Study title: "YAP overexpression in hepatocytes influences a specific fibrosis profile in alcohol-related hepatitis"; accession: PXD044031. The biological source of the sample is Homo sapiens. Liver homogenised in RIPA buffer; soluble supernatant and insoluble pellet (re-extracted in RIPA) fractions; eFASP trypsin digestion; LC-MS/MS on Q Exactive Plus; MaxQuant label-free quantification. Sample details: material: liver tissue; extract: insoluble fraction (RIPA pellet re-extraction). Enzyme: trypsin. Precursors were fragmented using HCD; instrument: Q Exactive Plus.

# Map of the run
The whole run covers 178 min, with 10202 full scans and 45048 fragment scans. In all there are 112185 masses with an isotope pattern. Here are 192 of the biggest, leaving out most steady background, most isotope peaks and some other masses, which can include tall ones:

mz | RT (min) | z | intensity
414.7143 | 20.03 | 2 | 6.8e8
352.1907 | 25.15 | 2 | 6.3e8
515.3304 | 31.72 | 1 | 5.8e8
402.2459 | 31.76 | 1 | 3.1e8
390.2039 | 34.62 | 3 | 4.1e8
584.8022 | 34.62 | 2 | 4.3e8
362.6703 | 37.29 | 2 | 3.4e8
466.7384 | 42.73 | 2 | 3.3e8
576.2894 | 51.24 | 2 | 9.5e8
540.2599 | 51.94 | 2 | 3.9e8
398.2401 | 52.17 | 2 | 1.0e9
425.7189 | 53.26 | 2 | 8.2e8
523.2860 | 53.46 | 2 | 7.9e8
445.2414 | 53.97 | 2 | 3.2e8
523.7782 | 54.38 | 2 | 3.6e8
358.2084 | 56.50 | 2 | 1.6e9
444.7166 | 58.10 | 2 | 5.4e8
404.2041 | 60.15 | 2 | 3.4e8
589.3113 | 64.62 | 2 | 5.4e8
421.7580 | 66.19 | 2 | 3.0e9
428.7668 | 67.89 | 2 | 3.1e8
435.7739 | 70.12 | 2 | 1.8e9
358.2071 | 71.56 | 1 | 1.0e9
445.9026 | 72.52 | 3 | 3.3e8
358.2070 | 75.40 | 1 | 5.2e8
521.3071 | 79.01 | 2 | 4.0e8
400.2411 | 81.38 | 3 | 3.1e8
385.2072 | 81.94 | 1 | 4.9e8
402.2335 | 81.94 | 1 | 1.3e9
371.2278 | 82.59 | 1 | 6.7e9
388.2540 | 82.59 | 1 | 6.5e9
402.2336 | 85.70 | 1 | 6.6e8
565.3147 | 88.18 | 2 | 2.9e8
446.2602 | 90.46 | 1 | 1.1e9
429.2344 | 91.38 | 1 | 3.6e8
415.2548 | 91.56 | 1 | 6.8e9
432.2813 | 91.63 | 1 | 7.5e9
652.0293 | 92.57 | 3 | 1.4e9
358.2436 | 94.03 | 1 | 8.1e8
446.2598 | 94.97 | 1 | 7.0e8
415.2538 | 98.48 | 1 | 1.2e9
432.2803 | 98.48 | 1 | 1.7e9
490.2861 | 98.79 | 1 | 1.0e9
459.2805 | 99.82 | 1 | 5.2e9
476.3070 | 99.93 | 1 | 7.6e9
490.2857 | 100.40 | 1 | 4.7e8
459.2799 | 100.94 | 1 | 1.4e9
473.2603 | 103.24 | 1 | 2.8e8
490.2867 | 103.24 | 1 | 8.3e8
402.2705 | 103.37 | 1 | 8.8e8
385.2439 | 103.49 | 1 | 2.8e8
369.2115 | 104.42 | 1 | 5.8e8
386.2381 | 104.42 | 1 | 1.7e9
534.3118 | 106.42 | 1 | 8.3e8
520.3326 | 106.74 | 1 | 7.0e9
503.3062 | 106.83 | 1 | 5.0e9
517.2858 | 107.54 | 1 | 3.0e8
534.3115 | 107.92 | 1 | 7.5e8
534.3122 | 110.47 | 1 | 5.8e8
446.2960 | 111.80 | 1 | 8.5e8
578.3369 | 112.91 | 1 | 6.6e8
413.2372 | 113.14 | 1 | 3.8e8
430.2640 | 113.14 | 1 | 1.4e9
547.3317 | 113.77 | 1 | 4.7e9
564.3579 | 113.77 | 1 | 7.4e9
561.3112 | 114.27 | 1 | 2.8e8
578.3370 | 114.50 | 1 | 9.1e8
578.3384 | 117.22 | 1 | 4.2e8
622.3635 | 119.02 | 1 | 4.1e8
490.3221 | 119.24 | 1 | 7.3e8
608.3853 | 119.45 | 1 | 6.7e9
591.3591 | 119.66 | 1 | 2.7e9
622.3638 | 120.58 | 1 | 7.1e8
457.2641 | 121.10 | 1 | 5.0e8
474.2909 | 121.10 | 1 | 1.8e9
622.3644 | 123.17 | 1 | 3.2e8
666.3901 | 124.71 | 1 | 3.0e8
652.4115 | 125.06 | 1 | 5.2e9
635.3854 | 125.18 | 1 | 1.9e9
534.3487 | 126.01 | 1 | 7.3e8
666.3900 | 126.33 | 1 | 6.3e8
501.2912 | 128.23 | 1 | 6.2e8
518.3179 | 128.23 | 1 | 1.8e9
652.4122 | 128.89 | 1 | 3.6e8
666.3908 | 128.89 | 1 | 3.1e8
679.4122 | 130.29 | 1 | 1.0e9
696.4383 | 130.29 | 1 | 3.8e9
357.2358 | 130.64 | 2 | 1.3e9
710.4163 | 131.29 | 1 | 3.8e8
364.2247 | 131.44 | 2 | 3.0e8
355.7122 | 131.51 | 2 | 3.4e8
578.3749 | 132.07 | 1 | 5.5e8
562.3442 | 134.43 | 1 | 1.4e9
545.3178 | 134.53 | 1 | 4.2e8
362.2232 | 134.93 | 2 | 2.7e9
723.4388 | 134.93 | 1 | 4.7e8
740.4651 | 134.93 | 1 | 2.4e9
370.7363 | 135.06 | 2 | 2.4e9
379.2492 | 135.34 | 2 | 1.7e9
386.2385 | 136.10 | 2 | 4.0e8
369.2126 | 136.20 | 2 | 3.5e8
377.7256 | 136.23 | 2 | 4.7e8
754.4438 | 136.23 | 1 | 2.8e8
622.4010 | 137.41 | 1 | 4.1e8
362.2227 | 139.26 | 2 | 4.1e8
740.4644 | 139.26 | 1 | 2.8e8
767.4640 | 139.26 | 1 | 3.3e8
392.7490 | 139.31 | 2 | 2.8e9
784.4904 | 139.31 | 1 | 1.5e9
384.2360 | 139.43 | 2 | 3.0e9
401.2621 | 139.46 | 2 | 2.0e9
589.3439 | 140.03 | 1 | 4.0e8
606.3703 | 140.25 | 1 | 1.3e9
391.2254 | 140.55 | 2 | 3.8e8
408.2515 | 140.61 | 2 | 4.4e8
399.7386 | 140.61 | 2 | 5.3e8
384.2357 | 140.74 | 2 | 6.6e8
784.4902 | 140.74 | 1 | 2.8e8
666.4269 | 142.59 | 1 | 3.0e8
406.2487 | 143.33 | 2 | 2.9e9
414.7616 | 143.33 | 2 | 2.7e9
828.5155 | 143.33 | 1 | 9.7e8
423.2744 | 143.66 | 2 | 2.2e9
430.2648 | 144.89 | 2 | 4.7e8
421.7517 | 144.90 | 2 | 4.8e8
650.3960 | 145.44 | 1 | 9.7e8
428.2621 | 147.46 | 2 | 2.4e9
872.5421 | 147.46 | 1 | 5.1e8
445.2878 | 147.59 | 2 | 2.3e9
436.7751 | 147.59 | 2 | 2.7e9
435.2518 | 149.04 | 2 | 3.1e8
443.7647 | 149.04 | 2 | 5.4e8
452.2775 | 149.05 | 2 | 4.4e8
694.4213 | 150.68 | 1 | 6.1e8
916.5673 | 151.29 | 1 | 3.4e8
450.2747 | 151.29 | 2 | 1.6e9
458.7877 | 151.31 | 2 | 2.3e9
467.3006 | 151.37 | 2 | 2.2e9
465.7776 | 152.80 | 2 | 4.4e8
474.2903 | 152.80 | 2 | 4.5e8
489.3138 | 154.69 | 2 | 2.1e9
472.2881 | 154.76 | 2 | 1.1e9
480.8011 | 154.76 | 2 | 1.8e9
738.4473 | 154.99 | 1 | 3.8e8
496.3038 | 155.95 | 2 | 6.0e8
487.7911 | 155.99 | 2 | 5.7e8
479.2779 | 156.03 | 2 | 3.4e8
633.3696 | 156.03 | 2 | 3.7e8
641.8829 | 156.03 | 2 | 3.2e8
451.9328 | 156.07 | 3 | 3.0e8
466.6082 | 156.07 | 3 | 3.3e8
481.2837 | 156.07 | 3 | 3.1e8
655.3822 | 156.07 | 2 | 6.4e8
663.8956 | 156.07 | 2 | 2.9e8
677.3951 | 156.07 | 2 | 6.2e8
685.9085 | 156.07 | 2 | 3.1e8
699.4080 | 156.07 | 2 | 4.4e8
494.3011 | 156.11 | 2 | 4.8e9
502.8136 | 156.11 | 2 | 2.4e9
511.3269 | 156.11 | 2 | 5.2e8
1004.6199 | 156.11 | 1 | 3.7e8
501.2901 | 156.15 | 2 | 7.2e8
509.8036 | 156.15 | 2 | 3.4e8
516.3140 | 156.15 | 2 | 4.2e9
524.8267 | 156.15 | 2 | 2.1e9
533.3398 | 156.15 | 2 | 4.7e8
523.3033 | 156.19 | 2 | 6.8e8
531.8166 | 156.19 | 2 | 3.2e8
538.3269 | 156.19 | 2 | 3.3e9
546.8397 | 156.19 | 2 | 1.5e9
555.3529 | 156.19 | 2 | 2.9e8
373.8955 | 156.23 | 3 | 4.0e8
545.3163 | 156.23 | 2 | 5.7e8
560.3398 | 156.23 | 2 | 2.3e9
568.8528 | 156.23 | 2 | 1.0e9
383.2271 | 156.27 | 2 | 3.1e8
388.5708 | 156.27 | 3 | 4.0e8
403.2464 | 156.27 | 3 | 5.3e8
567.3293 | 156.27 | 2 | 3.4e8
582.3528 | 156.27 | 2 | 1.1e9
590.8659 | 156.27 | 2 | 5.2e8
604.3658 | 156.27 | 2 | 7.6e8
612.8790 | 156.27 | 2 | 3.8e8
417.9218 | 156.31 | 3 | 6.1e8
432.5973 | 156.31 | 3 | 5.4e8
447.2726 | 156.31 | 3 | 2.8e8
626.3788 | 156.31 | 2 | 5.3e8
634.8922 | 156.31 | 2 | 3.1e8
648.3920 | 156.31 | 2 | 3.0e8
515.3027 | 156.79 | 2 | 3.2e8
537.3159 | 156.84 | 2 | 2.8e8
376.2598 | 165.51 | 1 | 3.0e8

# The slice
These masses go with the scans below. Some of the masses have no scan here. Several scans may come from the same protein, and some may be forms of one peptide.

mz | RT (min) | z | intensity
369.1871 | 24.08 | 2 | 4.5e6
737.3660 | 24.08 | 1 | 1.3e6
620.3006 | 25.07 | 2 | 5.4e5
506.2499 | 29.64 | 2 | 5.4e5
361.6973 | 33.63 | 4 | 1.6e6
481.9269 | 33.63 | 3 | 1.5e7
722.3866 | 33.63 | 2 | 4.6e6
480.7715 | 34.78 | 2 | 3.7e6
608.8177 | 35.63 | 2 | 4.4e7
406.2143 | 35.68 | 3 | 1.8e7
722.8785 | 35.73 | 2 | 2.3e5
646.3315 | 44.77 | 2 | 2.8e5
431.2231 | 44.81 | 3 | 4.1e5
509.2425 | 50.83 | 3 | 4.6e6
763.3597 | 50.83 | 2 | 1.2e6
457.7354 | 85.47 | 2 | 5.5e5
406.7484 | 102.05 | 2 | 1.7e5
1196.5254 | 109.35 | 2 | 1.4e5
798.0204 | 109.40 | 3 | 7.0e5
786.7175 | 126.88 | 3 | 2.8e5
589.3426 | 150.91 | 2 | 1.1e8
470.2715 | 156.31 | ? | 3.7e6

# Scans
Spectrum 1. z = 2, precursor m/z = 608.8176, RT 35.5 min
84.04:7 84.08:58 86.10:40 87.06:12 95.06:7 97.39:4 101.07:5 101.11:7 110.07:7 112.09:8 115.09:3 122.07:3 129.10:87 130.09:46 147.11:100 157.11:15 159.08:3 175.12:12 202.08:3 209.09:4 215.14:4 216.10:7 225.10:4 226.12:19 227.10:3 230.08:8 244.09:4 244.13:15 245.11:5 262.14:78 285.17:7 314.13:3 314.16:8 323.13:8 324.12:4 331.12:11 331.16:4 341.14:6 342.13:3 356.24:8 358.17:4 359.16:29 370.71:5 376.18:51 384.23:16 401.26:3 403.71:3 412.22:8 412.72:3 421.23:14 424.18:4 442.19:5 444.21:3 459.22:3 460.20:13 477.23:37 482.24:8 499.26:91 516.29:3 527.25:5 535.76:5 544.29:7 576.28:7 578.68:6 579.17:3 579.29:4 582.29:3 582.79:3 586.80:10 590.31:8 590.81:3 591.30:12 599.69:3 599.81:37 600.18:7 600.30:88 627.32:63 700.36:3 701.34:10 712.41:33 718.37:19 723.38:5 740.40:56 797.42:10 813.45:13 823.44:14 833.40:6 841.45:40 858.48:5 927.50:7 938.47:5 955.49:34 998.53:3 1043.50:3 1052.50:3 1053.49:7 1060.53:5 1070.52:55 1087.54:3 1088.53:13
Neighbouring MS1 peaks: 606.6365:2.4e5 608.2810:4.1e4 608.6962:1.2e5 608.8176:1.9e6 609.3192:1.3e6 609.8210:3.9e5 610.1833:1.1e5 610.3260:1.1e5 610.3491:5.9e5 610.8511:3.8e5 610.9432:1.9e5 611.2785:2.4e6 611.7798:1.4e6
Ion assignments:
147.11,y_1 +K
262.14,y_2 +D
376.18,y_3 +N
477.23,y_4 +T
590.31,y_5 +L
718.37,y_6 +Q
833.40,y_7 +D
1060.53,y_9 +QV
285.17,b_2 +RQ
384.23,b_3 +V
499.26,b_4 +D
627.32,b_5 +Q
314.16,b_5++
740.40,b_6 +L
370.71,b_6++
841.45,b_7 +T
421.23,b_7++
955.49,b_8 +N
1070.52,b_9 +D
535.76,b_9++
129.10,y_1-H2O
130.09,y_1-NH3
244.13,y_2-H2O
245.11,y_2-NH3
358.17,y_3-H2O
359.16,y_3-NH3
459.22,y_4-H2O
460.20,y_4-NH3
700.36,y_6-H2O
701.34,y_6-NH3
1043.50,y_9-NH3
482.24,b_4-NH3
723.38,b_6-NH3
823.44,b_7-H2O
412.22,b_7-H2O++
412.72,b_7-NH3++
938.47,b_8-NH3
1052.50,b_9-H2O
1053.49,b_9-NH3
527.25,b_9-NH3++
356.24,a_3
712.41,a_6
813.45,a_7
927.50,a_8
599.81,precursor-H2O++
600.30,precursor-NH3++
202.08,internal-ND-CO
215.14,internal-LT
216.10,internal-TN
230.08,internal-ND
244.09,internal-DQ
331.12,internal-TND
444.21,internal-LTND
84.04,immonium Q-NH3
84.08,immonium K-NH3
86.10,immonium L/I
87.06,immonium N
101.07,immonium Q
101.11,immonium K
112.09,immonium R-NH3
Possible identities:
1. RQVDQLTNDK - very strong, 99%
Protein: Vimentin (VIM, P08670)

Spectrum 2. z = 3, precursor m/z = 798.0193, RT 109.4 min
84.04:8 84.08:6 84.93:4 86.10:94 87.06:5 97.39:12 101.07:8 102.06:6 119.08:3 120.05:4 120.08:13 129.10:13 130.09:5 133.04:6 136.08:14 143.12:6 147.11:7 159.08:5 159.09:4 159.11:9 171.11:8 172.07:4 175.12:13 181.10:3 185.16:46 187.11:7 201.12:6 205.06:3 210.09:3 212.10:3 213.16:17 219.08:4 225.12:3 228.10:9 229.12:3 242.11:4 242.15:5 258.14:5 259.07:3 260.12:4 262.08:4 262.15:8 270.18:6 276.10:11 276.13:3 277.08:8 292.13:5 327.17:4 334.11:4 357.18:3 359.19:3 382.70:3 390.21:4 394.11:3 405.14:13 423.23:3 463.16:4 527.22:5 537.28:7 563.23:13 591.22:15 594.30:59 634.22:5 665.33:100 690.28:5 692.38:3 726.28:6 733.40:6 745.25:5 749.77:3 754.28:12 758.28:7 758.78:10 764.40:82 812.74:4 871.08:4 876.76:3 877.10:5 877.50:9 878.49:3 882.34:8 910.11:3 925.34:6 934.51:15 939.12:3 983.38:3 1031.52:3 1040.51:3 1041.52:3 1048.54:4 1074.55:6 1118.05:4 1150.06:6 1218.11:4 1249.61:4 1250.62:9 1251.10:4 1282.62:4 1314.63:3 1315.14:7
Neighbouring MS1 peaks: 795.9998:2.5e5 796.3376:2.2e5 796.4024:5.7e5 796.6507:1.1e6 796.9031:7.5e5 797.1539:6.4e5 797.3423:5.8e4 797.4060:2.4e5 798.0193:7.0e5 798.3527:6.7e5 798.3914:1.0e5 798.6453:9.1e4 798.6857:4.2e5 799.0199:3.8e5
Ion assignments:
175.12,y_1 +R
262.15,y_2 +S
390.21,y_3 +Q
537.28,y_4 +F
594.30,y_5 +G
665.33,y_6 +A
764.40,y_7 +V
382.70,y_7++
934.51,y_9 +GL
276.10,b_3 +AGM[Oxidation]
405.14,b_4 +E
591.22,b_5 +W
754.28,b_6 +Y
882.34,b_7 +Q
983.38,b_8 +T
1031.52,y_10-NH3
212.10,b_3-CH4SO
527.22,b_5-CH4SO
690.28,b_6-CH4SO
101.07,a_2
563.23,a_5
143.12,internal-GL-CO
171.11,internal-GL
172.07,internal-NG
185.16,internal-LV-CO
205.06,internal-GM[Oxidation]
213.16,internal-LV
259.07,internal-M[Oxidation]E-H2O
262.08,internal-TC[Carbamidomethyl]
270.18,internal-GLV
276.13,internal-FQ
277.08,internal-M[Oxidation]E
292.13,internal-YQ
334.11,internal-GM[Oxidation]E
463.16,internal-M[Oxidation]EW
84.04,immonium E-H2O
86.10,immonium L/I
87.06,immonium N
102.06,immonium E
120.08,immonium F
133.04,immonium C(cam)
136.08,immonium Y
159.09,immonium W
Possible identities:
1. AGM[Oxidation]EWYQTC[Carbamidomethyl]SNNGLVAGFQSR - very strong, 99%
Protein: Dermatopontin (DPT, Q07507)

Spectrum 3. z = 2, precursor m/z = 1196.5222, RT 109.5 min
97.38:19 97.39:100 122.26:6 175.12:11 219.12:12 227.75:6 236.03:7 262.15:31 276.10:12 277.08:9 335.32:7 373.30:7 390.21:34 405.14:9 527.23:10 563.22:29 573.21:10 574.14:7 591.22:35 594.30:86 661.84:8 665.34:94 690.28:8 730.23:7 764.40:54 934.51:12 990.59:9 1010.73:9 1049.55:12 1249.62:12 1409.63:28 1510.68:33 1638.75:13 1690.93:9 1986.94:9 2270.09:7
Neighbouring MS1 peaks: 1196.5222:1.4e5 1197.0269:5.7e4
The same neutral mass as scan 2, in a different charge state and at about the same time. Shared peaks include that scan's b_5, y_1, y_2, y_3, y_5, y_6, y_7 and y_9.
Ion assignments:
175.12,y_1 +R
262.15,y_2 +S
390.21,y_3 +Q
594.30,y_5 +GF
665.34,y_6 +A
764.40,y_7 +V
934.51,y_9 +GL
1249.62,y_12 +SNN
1638.75,y_15 +QTC[Carbamidomethyl]
276.10,b_3 +AGM[Oxidation]
405.14,b_4 +E
591.22,b_5 +W
527.23,b_5-CH4SO
573.21,b_5-H2O
690.28,b_6-CH4SO
563.22,a_5
277.08,internal-M[Oxidation]E
Possible identities:
1. AGM[Oxidation]EWYQTC[Carbamidomethyl]SNNGLVAGFQSR - very strong, 99%
Protein: Dermatopontin (DPT, Q07507)

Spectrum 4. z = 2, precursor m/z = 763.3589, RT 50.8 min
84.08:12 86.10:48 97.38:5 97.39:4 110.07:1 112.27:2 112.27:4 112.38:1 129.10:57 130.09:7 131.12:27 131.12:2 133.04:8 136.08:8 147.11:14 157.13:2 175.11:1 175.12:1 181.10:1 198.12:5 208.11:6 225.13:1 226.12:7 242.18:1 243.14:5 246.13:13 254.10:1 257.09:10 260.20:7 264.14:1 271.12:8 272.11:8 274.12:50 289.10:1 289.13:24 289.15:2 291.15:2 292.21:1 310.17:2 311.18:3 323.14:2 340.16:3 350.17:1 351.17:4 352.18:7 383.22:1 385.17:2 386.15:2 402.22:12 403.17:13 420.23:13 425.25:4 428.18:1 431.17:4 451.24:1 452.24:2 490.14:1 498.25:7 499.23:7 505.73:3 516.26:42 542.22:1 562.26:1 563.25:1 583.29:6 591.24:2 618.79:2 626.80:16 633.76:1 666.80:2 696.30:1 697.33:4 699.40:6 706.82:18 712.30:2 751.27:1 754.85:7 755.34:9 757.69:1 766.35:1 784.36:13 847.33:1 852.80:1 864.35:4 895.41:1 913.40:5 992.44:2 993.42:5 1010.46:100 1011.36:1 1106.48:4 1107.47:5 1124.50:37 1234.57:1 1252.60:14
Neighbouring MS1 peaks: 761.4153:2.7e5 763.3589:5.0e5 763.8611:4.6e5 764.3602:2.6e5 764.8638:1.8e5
Ion assignments:
147.11,y_1 +K
260.20,y_2 +L
420.23,y_3 +C[Carbamidomethyl]
583.29,y_4 +Y
697.33,y_5 +N
784.36,y_6 +S
913.40,y_7 +E
1010.46,y_8 +P
505.73,y_8++
1124.50,y_9 +N
1252.60,y_10 +K
626.80,y_10++
706.82,y_11++ +C[Carbamidomethyl]
274.12,b_2 +IC[Carbamidomethyl]
402.22,b_3 +K
516.26,b_4 +N
1106.48,b_9
633.76,b_10++ +C[Carbamidomethyl]
129.10,y_1-H2O
130.09,y_1-NH3
242.18,y_2-H2O
766.35,y_6-H2O
992.44,y_8-H2O
993.42,y_8-NH3
1107.47,y_9-NH3
1234.57,y_10-H2O
498.25,b_4-H2O
499.23,b_4-NH3
246.13,a_2
754.85,precursor-NH3++
243.14,internal-KN
289.13,internal-C[Carbamidomethyl]K
403.17,internal-C[Carbamidomethyl]KN
428.18,internal-NPES
591.24,internal-PESNY
751.27,internal-PESNYC[Carbamidomethyl]
84.08,immonium K-NH3
86.10,immonium L/I
133.04,immonium C(cam)
136.08,immonium Y
755.34,precursor-NH3++ 13C
Possible identities:
1. IC[Carbamidomethyl]KNPESNYC[Carbamidomethyl]LK - very strong, 99%
Protein: Alcohol dehydrogenase 1A (ADH1A, P07327) (or a close relative)

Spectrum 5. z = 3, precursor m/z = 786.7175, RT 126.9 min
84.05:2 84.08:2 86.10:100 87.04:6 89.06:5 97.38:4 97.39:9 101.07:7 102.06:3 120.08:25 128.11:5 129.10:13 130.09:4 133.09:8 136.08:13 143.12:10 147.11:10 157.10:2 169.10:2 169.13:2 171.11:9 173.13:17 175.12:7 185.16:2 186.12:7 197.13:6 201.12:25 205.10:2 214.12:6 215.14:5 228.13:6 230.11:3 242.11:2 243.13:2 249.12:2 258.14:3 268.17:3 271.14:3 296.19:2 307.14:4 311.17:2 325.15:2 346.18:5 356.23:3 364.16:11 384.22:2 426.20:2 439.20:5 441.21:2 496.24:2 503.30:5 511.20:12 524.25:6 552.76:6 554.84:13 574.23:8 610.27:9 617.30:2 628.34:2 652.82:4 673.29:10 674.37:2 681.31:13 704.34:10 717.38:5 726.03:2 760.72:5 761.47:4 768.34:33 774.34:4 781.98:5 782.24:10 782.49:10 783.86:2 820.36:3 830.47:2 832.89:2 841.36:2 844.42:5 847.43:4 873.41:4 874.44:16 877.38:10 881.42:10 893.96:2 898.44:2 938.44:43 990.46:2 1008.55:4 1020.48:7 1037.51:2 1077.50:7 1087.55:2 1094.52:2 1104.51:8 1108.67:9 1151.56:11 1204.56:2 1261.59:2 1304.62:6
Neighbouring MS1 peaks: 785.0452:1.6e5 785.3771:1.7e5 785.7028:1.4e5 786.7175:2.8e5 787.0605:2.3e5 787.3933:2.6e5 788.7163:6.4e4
Ion assignments:
147.11,y_1 +K
307.14,y_2 +C[Carbamidomethyl]
364.16,y_3 +G
511.20,y_4 +M[Oxidation]
201.12,b_2 +VT
774.34,b_8
873.41,b_9 +V
1020.48,b_10 +F
1077.50,b_11 +G
1304.62,b_14 +LGG
129.10,y_1-H2O
130.09,y_1-NH3
898.44,y_18-NH3++
173.13,a_2
214.12,internal-GGV
228.13,internal-GLG
242.11,internal-PGS
258.14,internal-GLS
271.14,internal-GGVG
574.23,internal-PGSTC[Carbamidomethyl]A
84.08,immonium K-NH3
86.10,immonium L/I
120.08,immonium F
Possible identities:
1. VTPGSTC[Carbamidomethyl]AVFGLGGVGLSAIM[Oxidation]GC[Carbamidomethyl]K with an M+3 precursor - strong, 85%
Protein: Alcohol dehydrogenase 1A (ADH1A, P07327)

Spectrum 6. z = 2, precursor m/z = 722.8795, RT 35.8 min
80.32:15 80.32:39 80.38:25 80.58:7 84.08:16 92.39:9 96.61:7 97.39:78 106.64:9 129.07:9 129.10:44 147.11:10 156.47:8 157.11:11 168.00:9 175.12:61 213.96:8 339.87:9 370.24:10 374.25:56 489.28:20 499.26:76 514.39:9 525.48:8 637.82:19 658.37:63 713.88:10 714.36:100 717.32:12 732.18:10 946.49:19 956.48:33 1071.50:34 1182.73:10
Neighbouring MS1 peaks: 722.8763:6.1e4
Ion assignments:
175.12,y_1 +R
374.25,y_3 +KA
489.28,y_4 +D
946.49,y_8
499.26,b_4
956.48,b_8
1071.50,b_9 +D
157.11,y_1-H2O
713.88,precursor-H2O++
714.36,precursor-NH3++
84.08,immonium K-NH3
Possible identities:
1. RQVDQLTN[Deamidated]DKAR - moderate, 65%
Protein: Vimentin (VIM, P08670), if the peptide is right

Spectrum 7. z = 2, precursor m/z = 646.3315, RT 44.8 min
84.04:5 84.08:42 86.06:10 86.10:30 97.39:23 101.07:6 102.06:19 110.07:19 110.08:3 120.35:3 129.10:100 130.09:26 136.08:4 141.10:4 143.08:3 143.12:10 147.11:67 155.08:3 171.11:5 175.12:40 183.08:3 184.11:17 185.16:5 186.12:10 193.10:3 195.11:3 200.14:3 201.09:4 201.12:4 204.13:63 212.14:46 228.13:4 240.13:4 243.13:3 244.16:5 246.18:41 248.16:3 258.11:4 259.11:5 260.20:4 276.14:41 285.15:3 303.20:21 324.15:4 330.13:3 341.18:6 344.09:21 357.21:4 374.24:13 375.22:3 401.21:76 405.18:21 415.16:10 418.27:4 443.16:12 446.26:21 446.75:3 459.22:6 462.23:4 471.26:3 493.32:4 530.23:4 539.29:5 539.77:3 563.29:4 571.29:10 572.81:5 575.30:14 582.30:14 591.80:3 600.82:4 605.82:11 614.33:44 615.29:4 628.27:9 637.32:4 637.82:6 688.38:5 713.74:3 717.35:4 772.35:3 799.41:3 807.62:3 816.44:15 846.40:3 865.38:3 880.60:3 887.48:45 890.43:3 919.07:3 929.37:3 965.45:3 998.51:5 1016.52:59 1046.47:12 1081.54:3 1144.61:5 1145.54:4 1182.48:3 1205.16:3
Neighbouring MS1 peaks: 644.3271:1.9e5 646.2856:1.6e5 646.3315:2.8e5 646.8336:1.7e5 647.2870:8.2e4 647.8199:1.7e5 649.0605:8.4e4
Ion assignments:
147.11,y_1 +K
246.18,y_2 +V
375.22,y_3 +E
446.26,y_4 +A
575.30,y_5 +E
688.38,y_6 +L
816.44,y_7 +Q
887.48,y_8 +A
1016.52,y_9 +E
1144.61,y_10 +K
572.81,y_10++
276.14,b_2 +M[Oxidation]K
405.18,b_3 +E
717.35,b_6 +AQL
846.40,b_7 +E
459.22,b_8++ +A
1046.47,b_9 +E
1145.54,b_10 +V
129.10,y_1-H2O
130.09,y_1-NH3
357.21,y_3-H2O
799.41,y_7-NH3
998.51,y_9-H2O
212.14,b_2-CH4SO
259.11,b_2-NH3
341.18,b_3-CH4SO
1081.54,b_10-CH4SO
614.33,precursor-CH4SO++
637.32,precursor-H2O++
637.82,precursor-NH3++
330.13,internal-EAE
84.04,immonium E-H2O
84.08,immonium K-NH3
86.10,immonium L/I
101.07,immonium Q
102.06,immonium E
Possible identities:
1. M[Oxidation]KEAQLEAEVK - very strong, 99%
Protein: Golgi-associated PDZ and coiled-coil motif-containing protein (GOPC, Q9HD26)

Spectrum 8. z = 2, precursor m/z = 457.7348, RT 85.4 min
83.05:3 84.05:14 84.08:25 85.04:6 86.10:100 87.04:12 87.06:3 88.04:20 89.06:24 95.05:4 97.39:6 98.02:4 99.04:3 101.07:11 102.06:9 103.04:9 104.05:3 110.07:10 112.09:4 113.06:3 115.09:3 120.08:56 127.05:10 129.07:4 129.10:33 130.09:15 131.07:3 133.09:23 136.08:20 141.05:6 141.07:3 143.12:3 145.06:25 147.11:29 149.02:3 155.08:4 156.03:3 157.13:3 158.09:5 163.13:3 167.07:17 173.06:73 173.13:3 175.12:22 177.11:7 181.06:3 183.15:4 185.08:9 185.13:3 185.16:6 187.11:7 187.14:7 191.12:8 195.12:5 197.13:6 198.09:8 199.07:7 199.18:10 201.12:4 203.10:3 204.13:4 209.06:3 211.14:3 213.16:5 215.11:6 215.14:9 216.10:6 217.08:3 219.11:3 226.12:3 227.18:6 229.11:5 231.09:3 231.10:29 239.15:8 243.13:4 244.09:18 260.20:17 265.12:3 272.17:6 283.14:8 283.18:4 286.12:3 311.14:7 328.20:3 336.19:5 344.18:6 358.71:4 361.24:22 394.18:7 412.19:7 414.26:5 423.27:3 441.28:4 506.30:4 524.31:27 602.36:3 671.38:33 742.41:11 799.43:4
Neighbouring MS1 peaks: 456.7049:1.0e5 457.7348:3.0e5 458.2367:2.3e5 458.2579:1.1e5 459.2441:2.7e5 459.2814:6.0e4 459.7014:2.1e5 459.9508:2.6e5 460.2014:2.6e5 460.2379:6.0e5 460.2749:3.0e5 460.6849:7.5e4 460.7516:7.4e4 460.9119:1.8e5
Ion assignments:
147.11,y_1 +K
260.20,y_2 +L
361.24,y_3 +T
524.31,y_4 +Y
671.38,y_5 +F
336.19,y_5++
742.41,y_6 +A
799.43,y_7 +G
173.06,b_2 +DG
244.09,b_3 +A
129.10,y_1-H2O
130.09,y_1-NH3
506.30,y_4-H2O
88.04,a_1
145.06,a_2
216.10,a_3
101.07,internal-GA-CO
129.07,internal-GA
187.14,internal-TL-CO
191.12,internal-AF-CO
197.13,internal-TL-H2O
215.14,internal-TL
219.11,internal-AF
265.12,internal-YT
283.14,internal-FY-CO
311.14,internal-FY
394.18,internal-FYT-H2O
412.19,internal-FYT
84.08,immonium K-NH3
86.10,immonium L/I
120.08,immonium F
136.08,immonium Y
Possible identities:
1. DGAFYTLK - very strong, 99%
Protein: UDP-glucuronosyltransferase 1A1 (UGT1A1, P22309)

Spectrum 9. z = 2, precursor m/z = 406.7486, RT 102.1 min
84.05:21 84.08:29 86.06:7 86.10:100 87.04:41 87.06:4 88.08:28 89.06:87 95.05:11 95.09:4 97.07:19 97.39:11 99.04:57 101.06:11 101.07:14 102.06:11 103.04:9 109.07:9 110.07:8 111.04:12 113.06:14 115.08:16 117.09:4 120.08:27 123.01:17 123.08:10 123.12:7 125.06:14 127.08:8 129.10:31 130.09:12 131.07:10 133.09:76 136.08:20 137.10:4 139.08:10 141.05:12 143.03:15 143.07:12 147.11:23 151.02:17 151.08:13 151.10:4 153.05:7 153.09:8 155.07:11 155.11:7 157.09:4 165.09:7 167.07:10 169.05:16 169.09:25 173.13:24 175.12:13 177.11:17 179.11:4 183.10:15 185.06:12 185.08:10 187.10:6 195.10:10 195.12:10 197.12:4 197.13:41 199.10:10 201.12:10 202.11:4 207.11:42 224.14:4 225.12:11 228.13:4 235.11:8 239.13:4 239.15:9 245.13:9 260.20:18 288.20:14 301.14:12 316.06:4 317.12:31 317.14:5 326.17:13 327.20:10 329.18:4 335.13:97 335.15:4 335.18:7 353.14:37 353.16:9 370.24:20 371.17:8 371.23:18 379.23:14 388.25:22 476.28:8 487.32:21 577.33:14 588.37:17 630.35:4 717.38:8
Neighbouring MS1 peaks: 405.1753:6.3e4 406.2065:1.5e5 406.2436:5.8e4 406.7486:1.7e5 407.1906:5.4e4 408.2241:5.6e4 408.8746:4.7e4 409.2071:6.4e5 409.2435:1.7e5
Ion assignments:
147.11,y_1 +K
260.20,y_2 +L
388.25,y_3 +Q
487.32,y_4 +V
588.37,y_5 +T
225.12,b_2 +[Gln->pyro-Glu]-QL
326.17,b_3 +T
129.10,y_1-H2O
130.09,y_1-NH3
370.24,y_3-H2O
371.23,y_3-NH3
207.11,b_2-H2O
84.05,a_1
197.13,a_2
329.18,internal-TVQ
84.08,immonium K-NH3
86.10,immonium L/I
101.07,immonium Q
Possible identities:
1. [Gln->pyro-Glu]-QLTVQLK - very strong, 98%
Protein: KN motif and ankyrin repeat domain-containing protein 2 (KANK2, Q63ZY3)

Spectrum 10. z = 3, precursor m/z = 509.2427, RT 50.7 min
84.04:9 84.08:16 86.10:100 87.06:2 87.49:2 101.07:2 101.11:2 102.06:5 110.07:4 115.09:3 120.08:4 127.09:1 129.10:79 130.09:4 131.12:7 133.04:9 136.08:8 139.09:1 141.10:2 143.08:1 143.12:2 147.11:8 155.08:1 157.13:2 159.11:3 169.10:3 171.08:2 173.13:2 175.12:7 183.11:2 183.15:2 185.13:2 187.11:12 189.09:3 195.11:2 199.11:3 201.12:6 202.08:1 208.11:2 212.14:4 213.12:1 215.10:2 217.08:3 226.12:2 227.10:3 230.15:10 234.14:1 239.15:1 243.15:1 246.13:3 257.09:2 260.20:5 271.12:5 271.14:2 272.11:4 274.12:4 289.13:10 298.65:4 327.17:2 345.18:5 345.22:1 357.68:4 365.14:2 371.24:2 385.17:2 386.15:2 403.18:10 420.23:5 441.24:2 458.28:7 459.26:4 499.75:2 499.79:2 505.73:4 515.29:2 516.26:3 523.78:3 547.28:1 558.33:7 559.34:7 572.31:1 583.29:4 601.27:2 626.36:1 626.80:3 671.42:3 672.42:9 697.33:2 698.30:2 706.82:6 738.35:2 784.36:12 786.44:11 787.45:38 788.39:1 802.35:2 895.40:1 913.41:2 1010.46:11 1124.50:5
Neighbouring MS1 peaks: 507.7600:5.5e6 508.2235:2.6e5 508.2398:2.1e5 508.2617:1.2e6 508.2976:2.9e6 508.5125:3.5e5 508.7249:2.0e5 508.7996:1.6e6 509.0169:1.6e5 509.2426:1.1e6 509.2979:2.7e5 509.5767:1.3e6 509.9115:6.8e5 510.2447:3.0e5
The same neutral mass as scan 4, at another charge and at about the same time. Shared peaks include that scan's y_5, y_6, y_7, y_8, y_8++, y_9, y_10++ and y_11++.
Ion assignments:
147.11,y_1 +K
260.20,y_2 +L
420.23,y_3 +C[Carbamidomethyl]
583.29,y_4 +Y
697.33,y_5 +N
784.36,y_6 +S
913.41,y_7 +E
1010.46,y_8 +P
505.73,y_8++
1124.50,y_9 +N
626.80,y_10++ +K
706.82,y_11++ +C[Carbamidomethyl]
274.12,b_2 +IC[Carbamidomethyl]
516.26,b_4 +KN
129.10,y_1-H2O
130.09,y_1-NH3
895.40,y_7-H2O
698.30,y_11-NH3++
298.65,b_5-NH3++
246.13,a_2
365.14,internal-SNY
403.18,internal-C[Carbamidomethyl]KN
84.04,immonium E-H2O
84.08,immonium K-NH3
86.10,immonium L/I
87.06,immonium N
101.11,immonium K
102.06,immonium E
133.04,immonium C(cam)
136.08,immonium Y
Possible identities:
1. IC[Carbamidomethyl]KNPESNYC[Carbamidomethyl]LK - very strong, 99%
Protein: Alcohol dehydrogenase 1A (ADH1A, P07327) (or a close relative)

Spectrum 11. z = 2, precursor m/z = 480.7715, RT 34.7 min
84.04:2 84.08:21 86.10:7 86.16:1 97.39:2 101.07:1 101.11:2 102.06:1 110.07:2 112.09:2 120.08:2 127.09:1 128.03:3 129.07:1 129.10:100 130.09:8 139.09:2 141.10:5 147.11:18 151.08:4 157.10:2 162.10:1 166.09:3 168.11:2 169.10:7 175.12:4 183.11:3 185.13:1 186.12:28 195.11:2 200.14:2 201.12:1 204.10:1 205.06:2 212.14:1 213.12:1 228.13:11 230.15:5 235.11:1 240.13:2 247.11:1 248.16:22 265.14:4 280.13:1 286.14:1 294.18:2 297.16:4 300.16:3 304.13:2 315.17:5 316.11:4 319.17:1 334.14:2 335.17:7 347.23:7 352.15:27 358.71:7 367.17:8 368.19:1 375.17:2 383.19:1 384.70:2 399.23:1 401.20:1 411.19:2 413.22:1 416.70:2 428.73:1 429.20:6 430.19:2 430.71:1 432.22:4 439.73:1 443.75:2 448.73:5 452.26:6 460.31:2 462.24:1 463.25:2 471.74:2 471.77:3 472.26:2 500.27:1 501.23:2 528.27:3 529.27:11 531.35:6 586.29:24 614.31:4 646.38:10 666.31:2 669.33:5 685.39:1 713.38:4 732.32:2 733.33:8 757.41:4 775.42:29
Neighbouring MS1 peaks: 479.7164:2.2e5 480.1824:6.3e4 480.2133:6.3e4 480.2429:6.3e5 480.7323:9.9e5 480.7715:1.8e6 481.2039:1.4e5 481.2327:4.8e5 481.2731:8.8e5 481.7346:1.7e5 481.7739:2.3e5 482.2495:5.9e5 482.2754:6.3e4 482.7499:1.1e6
Ion assignments:
147.11,y_1 +K
248.16,y_2 +T
347.23,y_3 +V
460.31,y_4 +L
531.35,y_5 +A
646.38,y_6 +D
775.42,y_7 +E
452.26,y_8++ +K
186.12,b_2 +GK
315.17,b_3 +E
430.19,b_4 +D
501.23,b_5 +A
614.31,b_6 +L
713.38,b_7 +V
129.10,y_1-H2O
130.09,y_1-NH3
230.15,y_2-H2O
757.41,y_7-H2O
443.75,y_8-NH3++
168.11,b_2-H2O
169.10,b_2-NH3
297.16,b_3-H2O
685.39,a_7
471.77,precursor-H2O++
300.16,internal-DAL
316.11,internal-EDA
399.23,internal-DALV
429.20,internal-EDAL
84.04,immonium E-H2O
84.08,immonium K-NH3
86.10,immonium L/I
101.11,immonium K
102.06,immonium E
Possible identities:
1. GKEDALVTK - very strong, 99%
Protein: rRNA 2'-O-methyltransferase fibrillarin (FBL, P22087)

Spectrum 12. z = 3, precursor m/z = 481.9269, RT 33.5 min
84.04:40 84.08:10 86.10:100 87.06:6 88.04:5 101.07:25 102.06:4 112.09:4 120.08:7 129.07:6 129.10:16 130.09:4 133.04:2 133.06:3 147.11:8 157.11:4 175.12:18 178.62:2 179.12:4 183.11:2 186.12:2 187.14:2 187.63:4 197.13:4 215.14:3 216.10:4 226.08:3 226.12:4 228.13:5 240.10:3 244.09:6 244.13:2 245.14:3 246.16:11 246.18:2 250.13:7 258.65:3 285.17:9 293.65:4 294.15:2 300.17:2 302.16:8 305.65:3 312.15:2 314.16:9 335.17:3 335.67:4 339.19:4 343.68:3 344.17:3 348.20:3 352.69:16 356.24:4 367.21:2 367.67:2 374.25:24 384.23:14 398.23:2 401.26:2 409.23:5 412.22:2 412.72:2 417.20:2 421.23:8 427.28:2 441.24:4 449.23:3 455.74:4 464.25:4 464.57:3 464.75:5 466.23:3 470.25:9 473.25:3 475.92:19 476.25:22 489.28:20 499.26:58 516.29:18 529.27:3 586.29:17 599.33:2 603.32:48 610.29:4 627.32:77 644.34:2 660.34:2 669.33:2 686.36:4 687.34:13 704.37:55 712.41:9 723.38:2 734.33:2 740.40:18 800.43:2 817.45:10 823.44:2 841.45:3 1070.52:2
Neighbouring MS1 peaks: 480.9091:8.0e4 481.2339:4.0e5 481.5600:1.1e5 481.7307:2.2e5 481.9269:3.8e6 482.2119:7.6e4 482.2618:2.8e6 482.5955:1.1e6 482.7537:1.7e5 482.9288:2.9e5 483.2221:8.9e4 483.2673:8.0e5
Compared with scan 1, this peptide measures about 227.14 Da heavier. The peaks in common include that scan's b_3, b_4, b_5, b_5++, b_6, b_7, b_7++ and b_9. Moved by the same mass: scan 1's y_1 to 374.25 (y_3 here), y_2 to 489.28 (y_4 here), y_3 to 603.32 (y_5 here), y_4 to 704.37 (y_6 here), y_5 to 817.45 (y_7 here).
Ion assignments:
175.12,y_1 +R
246.16,y_2 +A
374.25,y_3 +K
187.63,y_3++
489.28,y_4 +D
245.14,y_4++
603.32,y_5 +N
302.16,y_5++
704.37,y_6 +T
352.69,y_6++
817.45,y_7 +L
409.23,y_7++
644.34,y_11++
285.17,b_2 +RQ
384.23,b_3 +V
499.26,b_4 +D
250.13,b_4++
627.32,b_5 +Q
314.16,b_5++
740.40,b_6 +L
841.45,b_7 +T
421.23,b_7++
1070.52,b_9 +ND
157.11,y_1-H2O
179.12,y_3-NH3++
586.29,y_5-NH3
293.65,y_5-NH3++
686.36,y_6-H2O
687.34,y_6-NH3
343.68,y_6-H2O++
344.17,y_6-NH3++
800.43,y_7-NH3
464.25,y_8-H2O++
464.75,y_8-NH3++
367.21,b_3-NH3
610.29,b_5-NH3
305.65,b_5-NH3++
723.38,b_6-NH3
823.44,b_7-H2O
412.22,b_7-H2O++
412.72,b_7-NH3++
356.24,a_3
599.33,a_5
712.41,a_6
475.92,precursor-H2O+++
476.25,precursor-NH3+++
187.14,internal-LT-CO
197.13,internal-LT-H2O
215.14,internal-LT
216.10,internal-TN
228.13,internal-QV
244.09,internal-DQ
244.13,internal-DK
84.04,immonium Q-NH3
84.08,immonium K-NH3
86.10,immonium L/I
87.06,immonium N
88.04,immonium D
101.07,immonium Q
112.09,immonium R-NH3
Possible identities:
1. RQVDQLTNDKAR - very strong, 99%
Protein: Vimentin (VIM, P08670)

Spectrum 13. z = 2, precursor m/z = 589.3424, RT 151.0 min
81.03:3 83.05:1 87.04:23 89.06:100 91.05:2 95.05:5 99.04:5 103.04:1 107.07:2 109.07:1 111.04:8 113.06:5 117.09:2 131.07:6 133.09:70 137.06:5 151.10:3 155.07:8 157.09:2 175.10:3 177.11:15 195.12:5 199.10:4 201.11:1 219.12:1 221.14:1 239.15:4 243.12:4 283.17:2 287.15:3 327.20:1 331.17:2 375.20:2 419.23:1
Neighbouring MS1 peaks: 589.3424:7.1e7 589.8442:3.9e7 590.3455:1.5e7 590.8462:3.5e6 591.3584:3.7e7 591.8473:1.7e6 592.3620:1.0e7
Ion assignments: no assignments
Possible identities: not identified

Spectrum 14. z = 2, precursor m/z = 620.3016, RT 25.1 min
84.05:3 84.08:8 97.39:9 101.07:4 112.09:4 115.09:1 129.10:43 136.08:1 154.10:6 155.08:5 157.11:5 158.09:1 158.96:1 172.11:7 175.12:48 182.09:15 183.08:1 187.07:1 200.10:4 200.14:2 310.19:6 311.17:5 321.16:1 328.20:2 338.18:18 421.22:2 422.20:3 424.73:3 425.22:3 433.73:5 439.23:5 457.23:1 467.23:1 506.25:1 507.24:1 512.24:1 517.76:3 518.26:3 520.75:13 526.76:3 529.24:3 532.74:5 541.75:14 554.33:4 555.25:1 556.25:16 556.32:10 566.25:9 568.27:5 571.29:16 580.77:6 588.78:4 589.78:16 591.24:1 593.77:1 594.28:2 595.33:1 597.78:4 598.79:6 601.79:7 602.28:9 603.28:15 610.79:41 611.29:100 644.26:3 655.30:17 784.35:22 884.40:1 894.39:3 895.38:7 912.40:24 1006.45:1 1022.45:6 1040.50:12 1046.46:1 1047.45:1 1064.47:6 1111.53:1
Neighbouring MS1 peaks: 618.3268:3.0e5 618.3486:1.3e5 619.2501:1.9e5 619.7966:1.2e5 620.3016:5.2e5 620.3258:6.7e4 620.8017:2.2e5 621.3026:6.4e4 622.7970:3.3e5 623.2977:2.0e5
Ion assignments:
175.12,y_1 +R
338.18,y_2 +Y
467.23,y_3 +E
568.27,y_4 +T
655.30,y_5 +S
784.35,y_6 +E
912.40,y_7 +Q
1040.50,y_8 +K
520.75,y_8++
1111.53,y_9 +A
200.10,b_2 +QA
328.20,b_3 +K
157.11,y_1-H2O
158.09,y_1-NH3
321.16,y_2-NH3
894.39,y_7-H2O
895.38,y_7-NH3
512.24,y_8-NH3++
182.09,b_2-H2O
183.08,b_2-NH3
310.19,b_3-H2O
311.17,b_3-NH3
439.23,b_4-NH3
884.40,b_8-H2O
101.07,a_1
172.11,a_2
611.29,precursor-H2O++
200.14,internal-AK
84.05,immonium E-H2O
84.08,immonium K-NH3
112.09,immonium R-NH3
136.08,immonium Y
Possible identities:
1. QAKQESTEYR - very strong, 99%
Protein: Vimentin (VIM, P08670)

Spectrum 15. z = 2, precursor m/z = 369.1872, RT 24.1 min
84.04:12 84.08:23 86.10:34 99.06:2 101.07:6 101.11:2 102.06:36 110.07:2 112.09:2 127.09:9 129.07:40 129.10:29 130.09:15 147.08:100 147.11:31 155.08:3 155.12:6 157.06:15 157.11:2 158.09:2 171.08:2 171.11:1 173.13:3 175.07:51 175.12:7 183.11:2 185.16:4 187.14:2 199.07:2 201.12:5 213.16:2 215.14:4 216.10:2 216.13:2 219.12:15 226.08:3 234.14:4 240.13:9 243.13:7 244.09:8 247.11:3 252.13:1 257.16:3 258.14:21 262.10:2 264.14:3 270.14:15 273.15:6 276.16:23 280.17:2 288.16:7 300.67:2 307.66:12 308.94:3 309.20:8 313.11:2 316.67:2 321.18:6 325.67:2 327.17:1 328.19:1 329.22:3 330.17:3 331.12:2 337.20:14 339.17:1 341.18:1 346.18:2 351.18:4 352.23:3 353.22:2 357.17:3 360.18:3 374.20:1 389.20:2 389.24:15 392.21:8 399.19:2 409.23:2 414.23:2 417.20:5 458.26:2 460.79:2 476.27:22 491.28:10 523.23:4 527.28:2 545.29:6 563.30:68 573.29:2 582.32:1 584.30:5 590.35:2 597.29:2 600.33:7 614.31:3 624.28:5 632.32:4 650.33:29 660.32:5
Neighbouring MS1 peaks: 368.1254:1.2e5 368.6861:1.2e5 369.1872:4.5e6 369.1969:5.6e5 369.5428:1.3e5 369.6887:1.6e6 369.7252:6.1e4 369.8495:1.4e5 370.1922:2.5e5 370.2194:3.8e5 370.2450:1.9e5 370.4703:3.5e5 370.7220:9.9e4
Ion assignments:
147.11,y_1 +K
234.14,y_2 +S
476.27,y_4 +EI
563.30,y_5 +S
650.33,y_6 +S
325.67,y_6++
175.07,b_2 +SS
262.10,b_3 +S
129.10,y_1-H2O
130.09,y_1-NH3
216.13,y_2-H2O
329.22,y_3-H2O
458.26,y_4-H2O
545.29,y_5-H2O
273.15,y_5-H2O++
632.32,y_6-H2O
316.67,y_6-H2O++
157.06,b_2-H2O
244.09,b_3-H2O
147.08,a_2
360.18,precursor-H2O++
173.13,internal-IS-CO
183.11,internal-IS-H2O
201.12,internal-IS
215.14,internal-EI-CO
243.13,internal-EI
330.17,internal-SEI
417.20,internal-SSEI
84.04,immonium E-H2O
84.08,immonium K-NH3
86.10,immonium L/I
101.11,immonium K
102.06,immonium E
Possible identities:
1. SSSEISK - strong, 90%
Protein: Sodium channel protein type 8 subunit alpha (SCN8A, Q9UQD0)

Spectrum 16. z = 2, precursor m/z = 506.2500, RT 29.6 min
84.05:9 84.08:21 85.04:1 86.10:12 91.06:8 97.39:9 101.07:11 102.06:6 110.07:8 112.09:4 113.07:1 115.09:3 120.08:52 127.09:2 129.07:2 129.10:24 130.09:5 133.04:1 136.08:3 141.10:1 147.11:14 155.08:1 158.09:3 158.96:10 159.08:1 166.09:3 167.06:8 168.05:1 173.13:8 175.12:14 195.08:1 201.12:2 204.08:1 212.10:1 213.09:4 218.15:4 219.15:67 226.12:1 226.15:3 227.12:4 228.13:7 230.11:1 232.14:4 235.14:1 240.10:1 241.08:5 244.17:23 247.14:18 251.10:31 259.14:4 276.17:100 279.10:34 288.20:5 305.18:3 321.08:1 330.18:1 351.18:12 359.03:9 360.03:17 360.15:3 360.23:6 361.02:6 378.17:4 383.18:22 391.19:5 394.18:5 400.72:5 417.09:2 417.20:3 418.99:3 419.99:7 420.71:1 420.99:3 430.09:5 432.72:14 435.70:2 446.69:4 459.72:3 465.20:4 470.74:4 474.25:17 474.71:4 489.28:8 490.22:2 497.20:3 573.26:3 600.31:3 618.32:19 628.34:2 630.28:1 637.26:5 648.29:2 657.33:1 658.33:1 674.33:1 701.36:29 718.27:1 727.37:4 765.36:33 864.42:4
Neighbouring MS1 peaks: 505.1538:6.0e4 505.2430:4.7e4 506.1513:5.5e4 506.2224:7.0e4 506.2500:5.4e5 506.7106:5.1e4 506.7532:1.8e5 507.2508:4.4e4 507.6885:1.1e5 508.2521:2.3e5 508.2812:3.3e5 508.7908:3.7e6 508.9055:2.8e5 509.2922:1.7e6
Ion assignments:
147.11,y_1 +K
360.23,y_3 +GR
489.28,y_4 +E
618.32,y_5 +E
765.36,y_6 +M[Oxidation]
383.18,y_6++
864.42,y_7 +V
432.72,y_7++
247.14,b_2 +FV
394.18,b_3 +M[Oxidation]
129.10,y_1-H2O
130.09,y_1-NH3
600.31,y_5-H2O
701.36,y_6-CH4SO
351.18,y_6-CH4SO++
400.72,y_7-CH4SO++
330.18,b_3-CH4SO
219.15,a_2
474.25,precursor-CH4SO++
84.05,immonium E-H2O
84.08,immonium K-NH3
102.06,immonium E
112.09,immonium R-NH3
120.08,immonium F
Possible identities:
1. FVM[Oxidation]EEGRK - very strong, 99%
Protein: Fructose-1,6-bisphosphatase 1 (FBP1, P09467)

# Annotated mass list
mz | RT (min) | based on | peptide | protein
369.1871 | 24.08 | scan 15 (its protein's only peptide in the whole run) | SSSEISK | SCN8A (rests on one peptide)
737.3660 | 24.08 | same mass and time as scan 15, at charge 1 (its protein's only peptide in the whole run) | SSSEISK | SCN8A (rests on one peptide)
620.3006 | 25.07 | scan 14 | QAKQESTEYR | VIM
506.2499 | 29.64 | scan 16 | FVM[Oxidation]EEGRK | FBP1
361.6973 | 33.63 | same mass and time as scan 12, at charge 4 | RQVDQLTNDKAR | VIM
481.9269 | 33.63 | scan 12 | RQVDQLTNDKAR | VIM
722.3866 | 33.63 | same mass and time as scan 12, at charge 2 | RQVDQLTNDKAR | VIM
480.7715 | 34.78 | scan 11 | GKEDALVTK | FBL
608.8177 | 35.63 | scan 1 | RQVDQLTNDK | VIM
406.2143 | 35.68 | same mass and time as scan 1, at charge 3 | RQVDQLTNDK | VIM
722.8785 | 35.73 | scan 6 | RQVDQLTN[Deamidated]DKAR (uncertain) | VIM, if the peptide is right
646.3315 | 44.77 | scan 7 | M[Oxidation]KEAQLEAEVK | GOPC
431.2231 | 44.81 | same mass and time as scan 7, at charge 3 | M[Oxidation]KEAQLEAEVK | GOPC
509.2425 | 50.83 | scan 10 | IC[Carbamidomethyl]KNPESNYC[Carbamidomethyl]LK | ADH1A (or a close relative)
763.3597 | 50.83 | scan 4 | IC[Carbamidomethyl]KNPESNYC[Carbamidomethyl]LK | ADH1A (or a close relative)
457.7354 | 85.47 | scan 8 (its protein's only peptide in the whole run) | DGAFYTLK | UGT1A1 (rests on one peptide)
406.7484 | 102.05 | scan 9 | [Gln->pyro-Glu]-QLTVQLK | KANK2
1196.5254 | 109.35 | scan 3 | AGM[Oxidation]EWYQTC[Carbamidomethyl]SNNGLVAGFQSR | DPT
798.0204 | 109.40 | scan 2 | AGM[Oxidation]EWYQTC[Carbamidomethyl]SNNGLVAGFQSR | DPT
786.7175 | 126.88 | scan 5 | VTPGSTC[Carbamidomethyl]AVFGLGGVGLSAIM[Oxidation]GC[Carbamidomethyl]K with an M+3 precursor | ADH1A
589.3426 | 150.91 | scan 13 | probably a PEG-type polymer or detergent, one of a series 44.026 Da apart in neutral mass | -
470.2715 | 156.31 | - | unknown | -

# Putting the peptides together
- Scans 1, 12 and 14: 3 peptides of Vimentin (VIM, P08670). These scans cover residues 159-170 and 311-320 of its 466 residues. Scan 6 may belong here too.
- Scans 4, 5 and 10: 2 peptides of Alcohol dehydrogenase 1A (ADH1A, P07327). These scans cover residues 103-114 and 190-213 of its 375 residues. 1 of the peptides could also come from a close relative.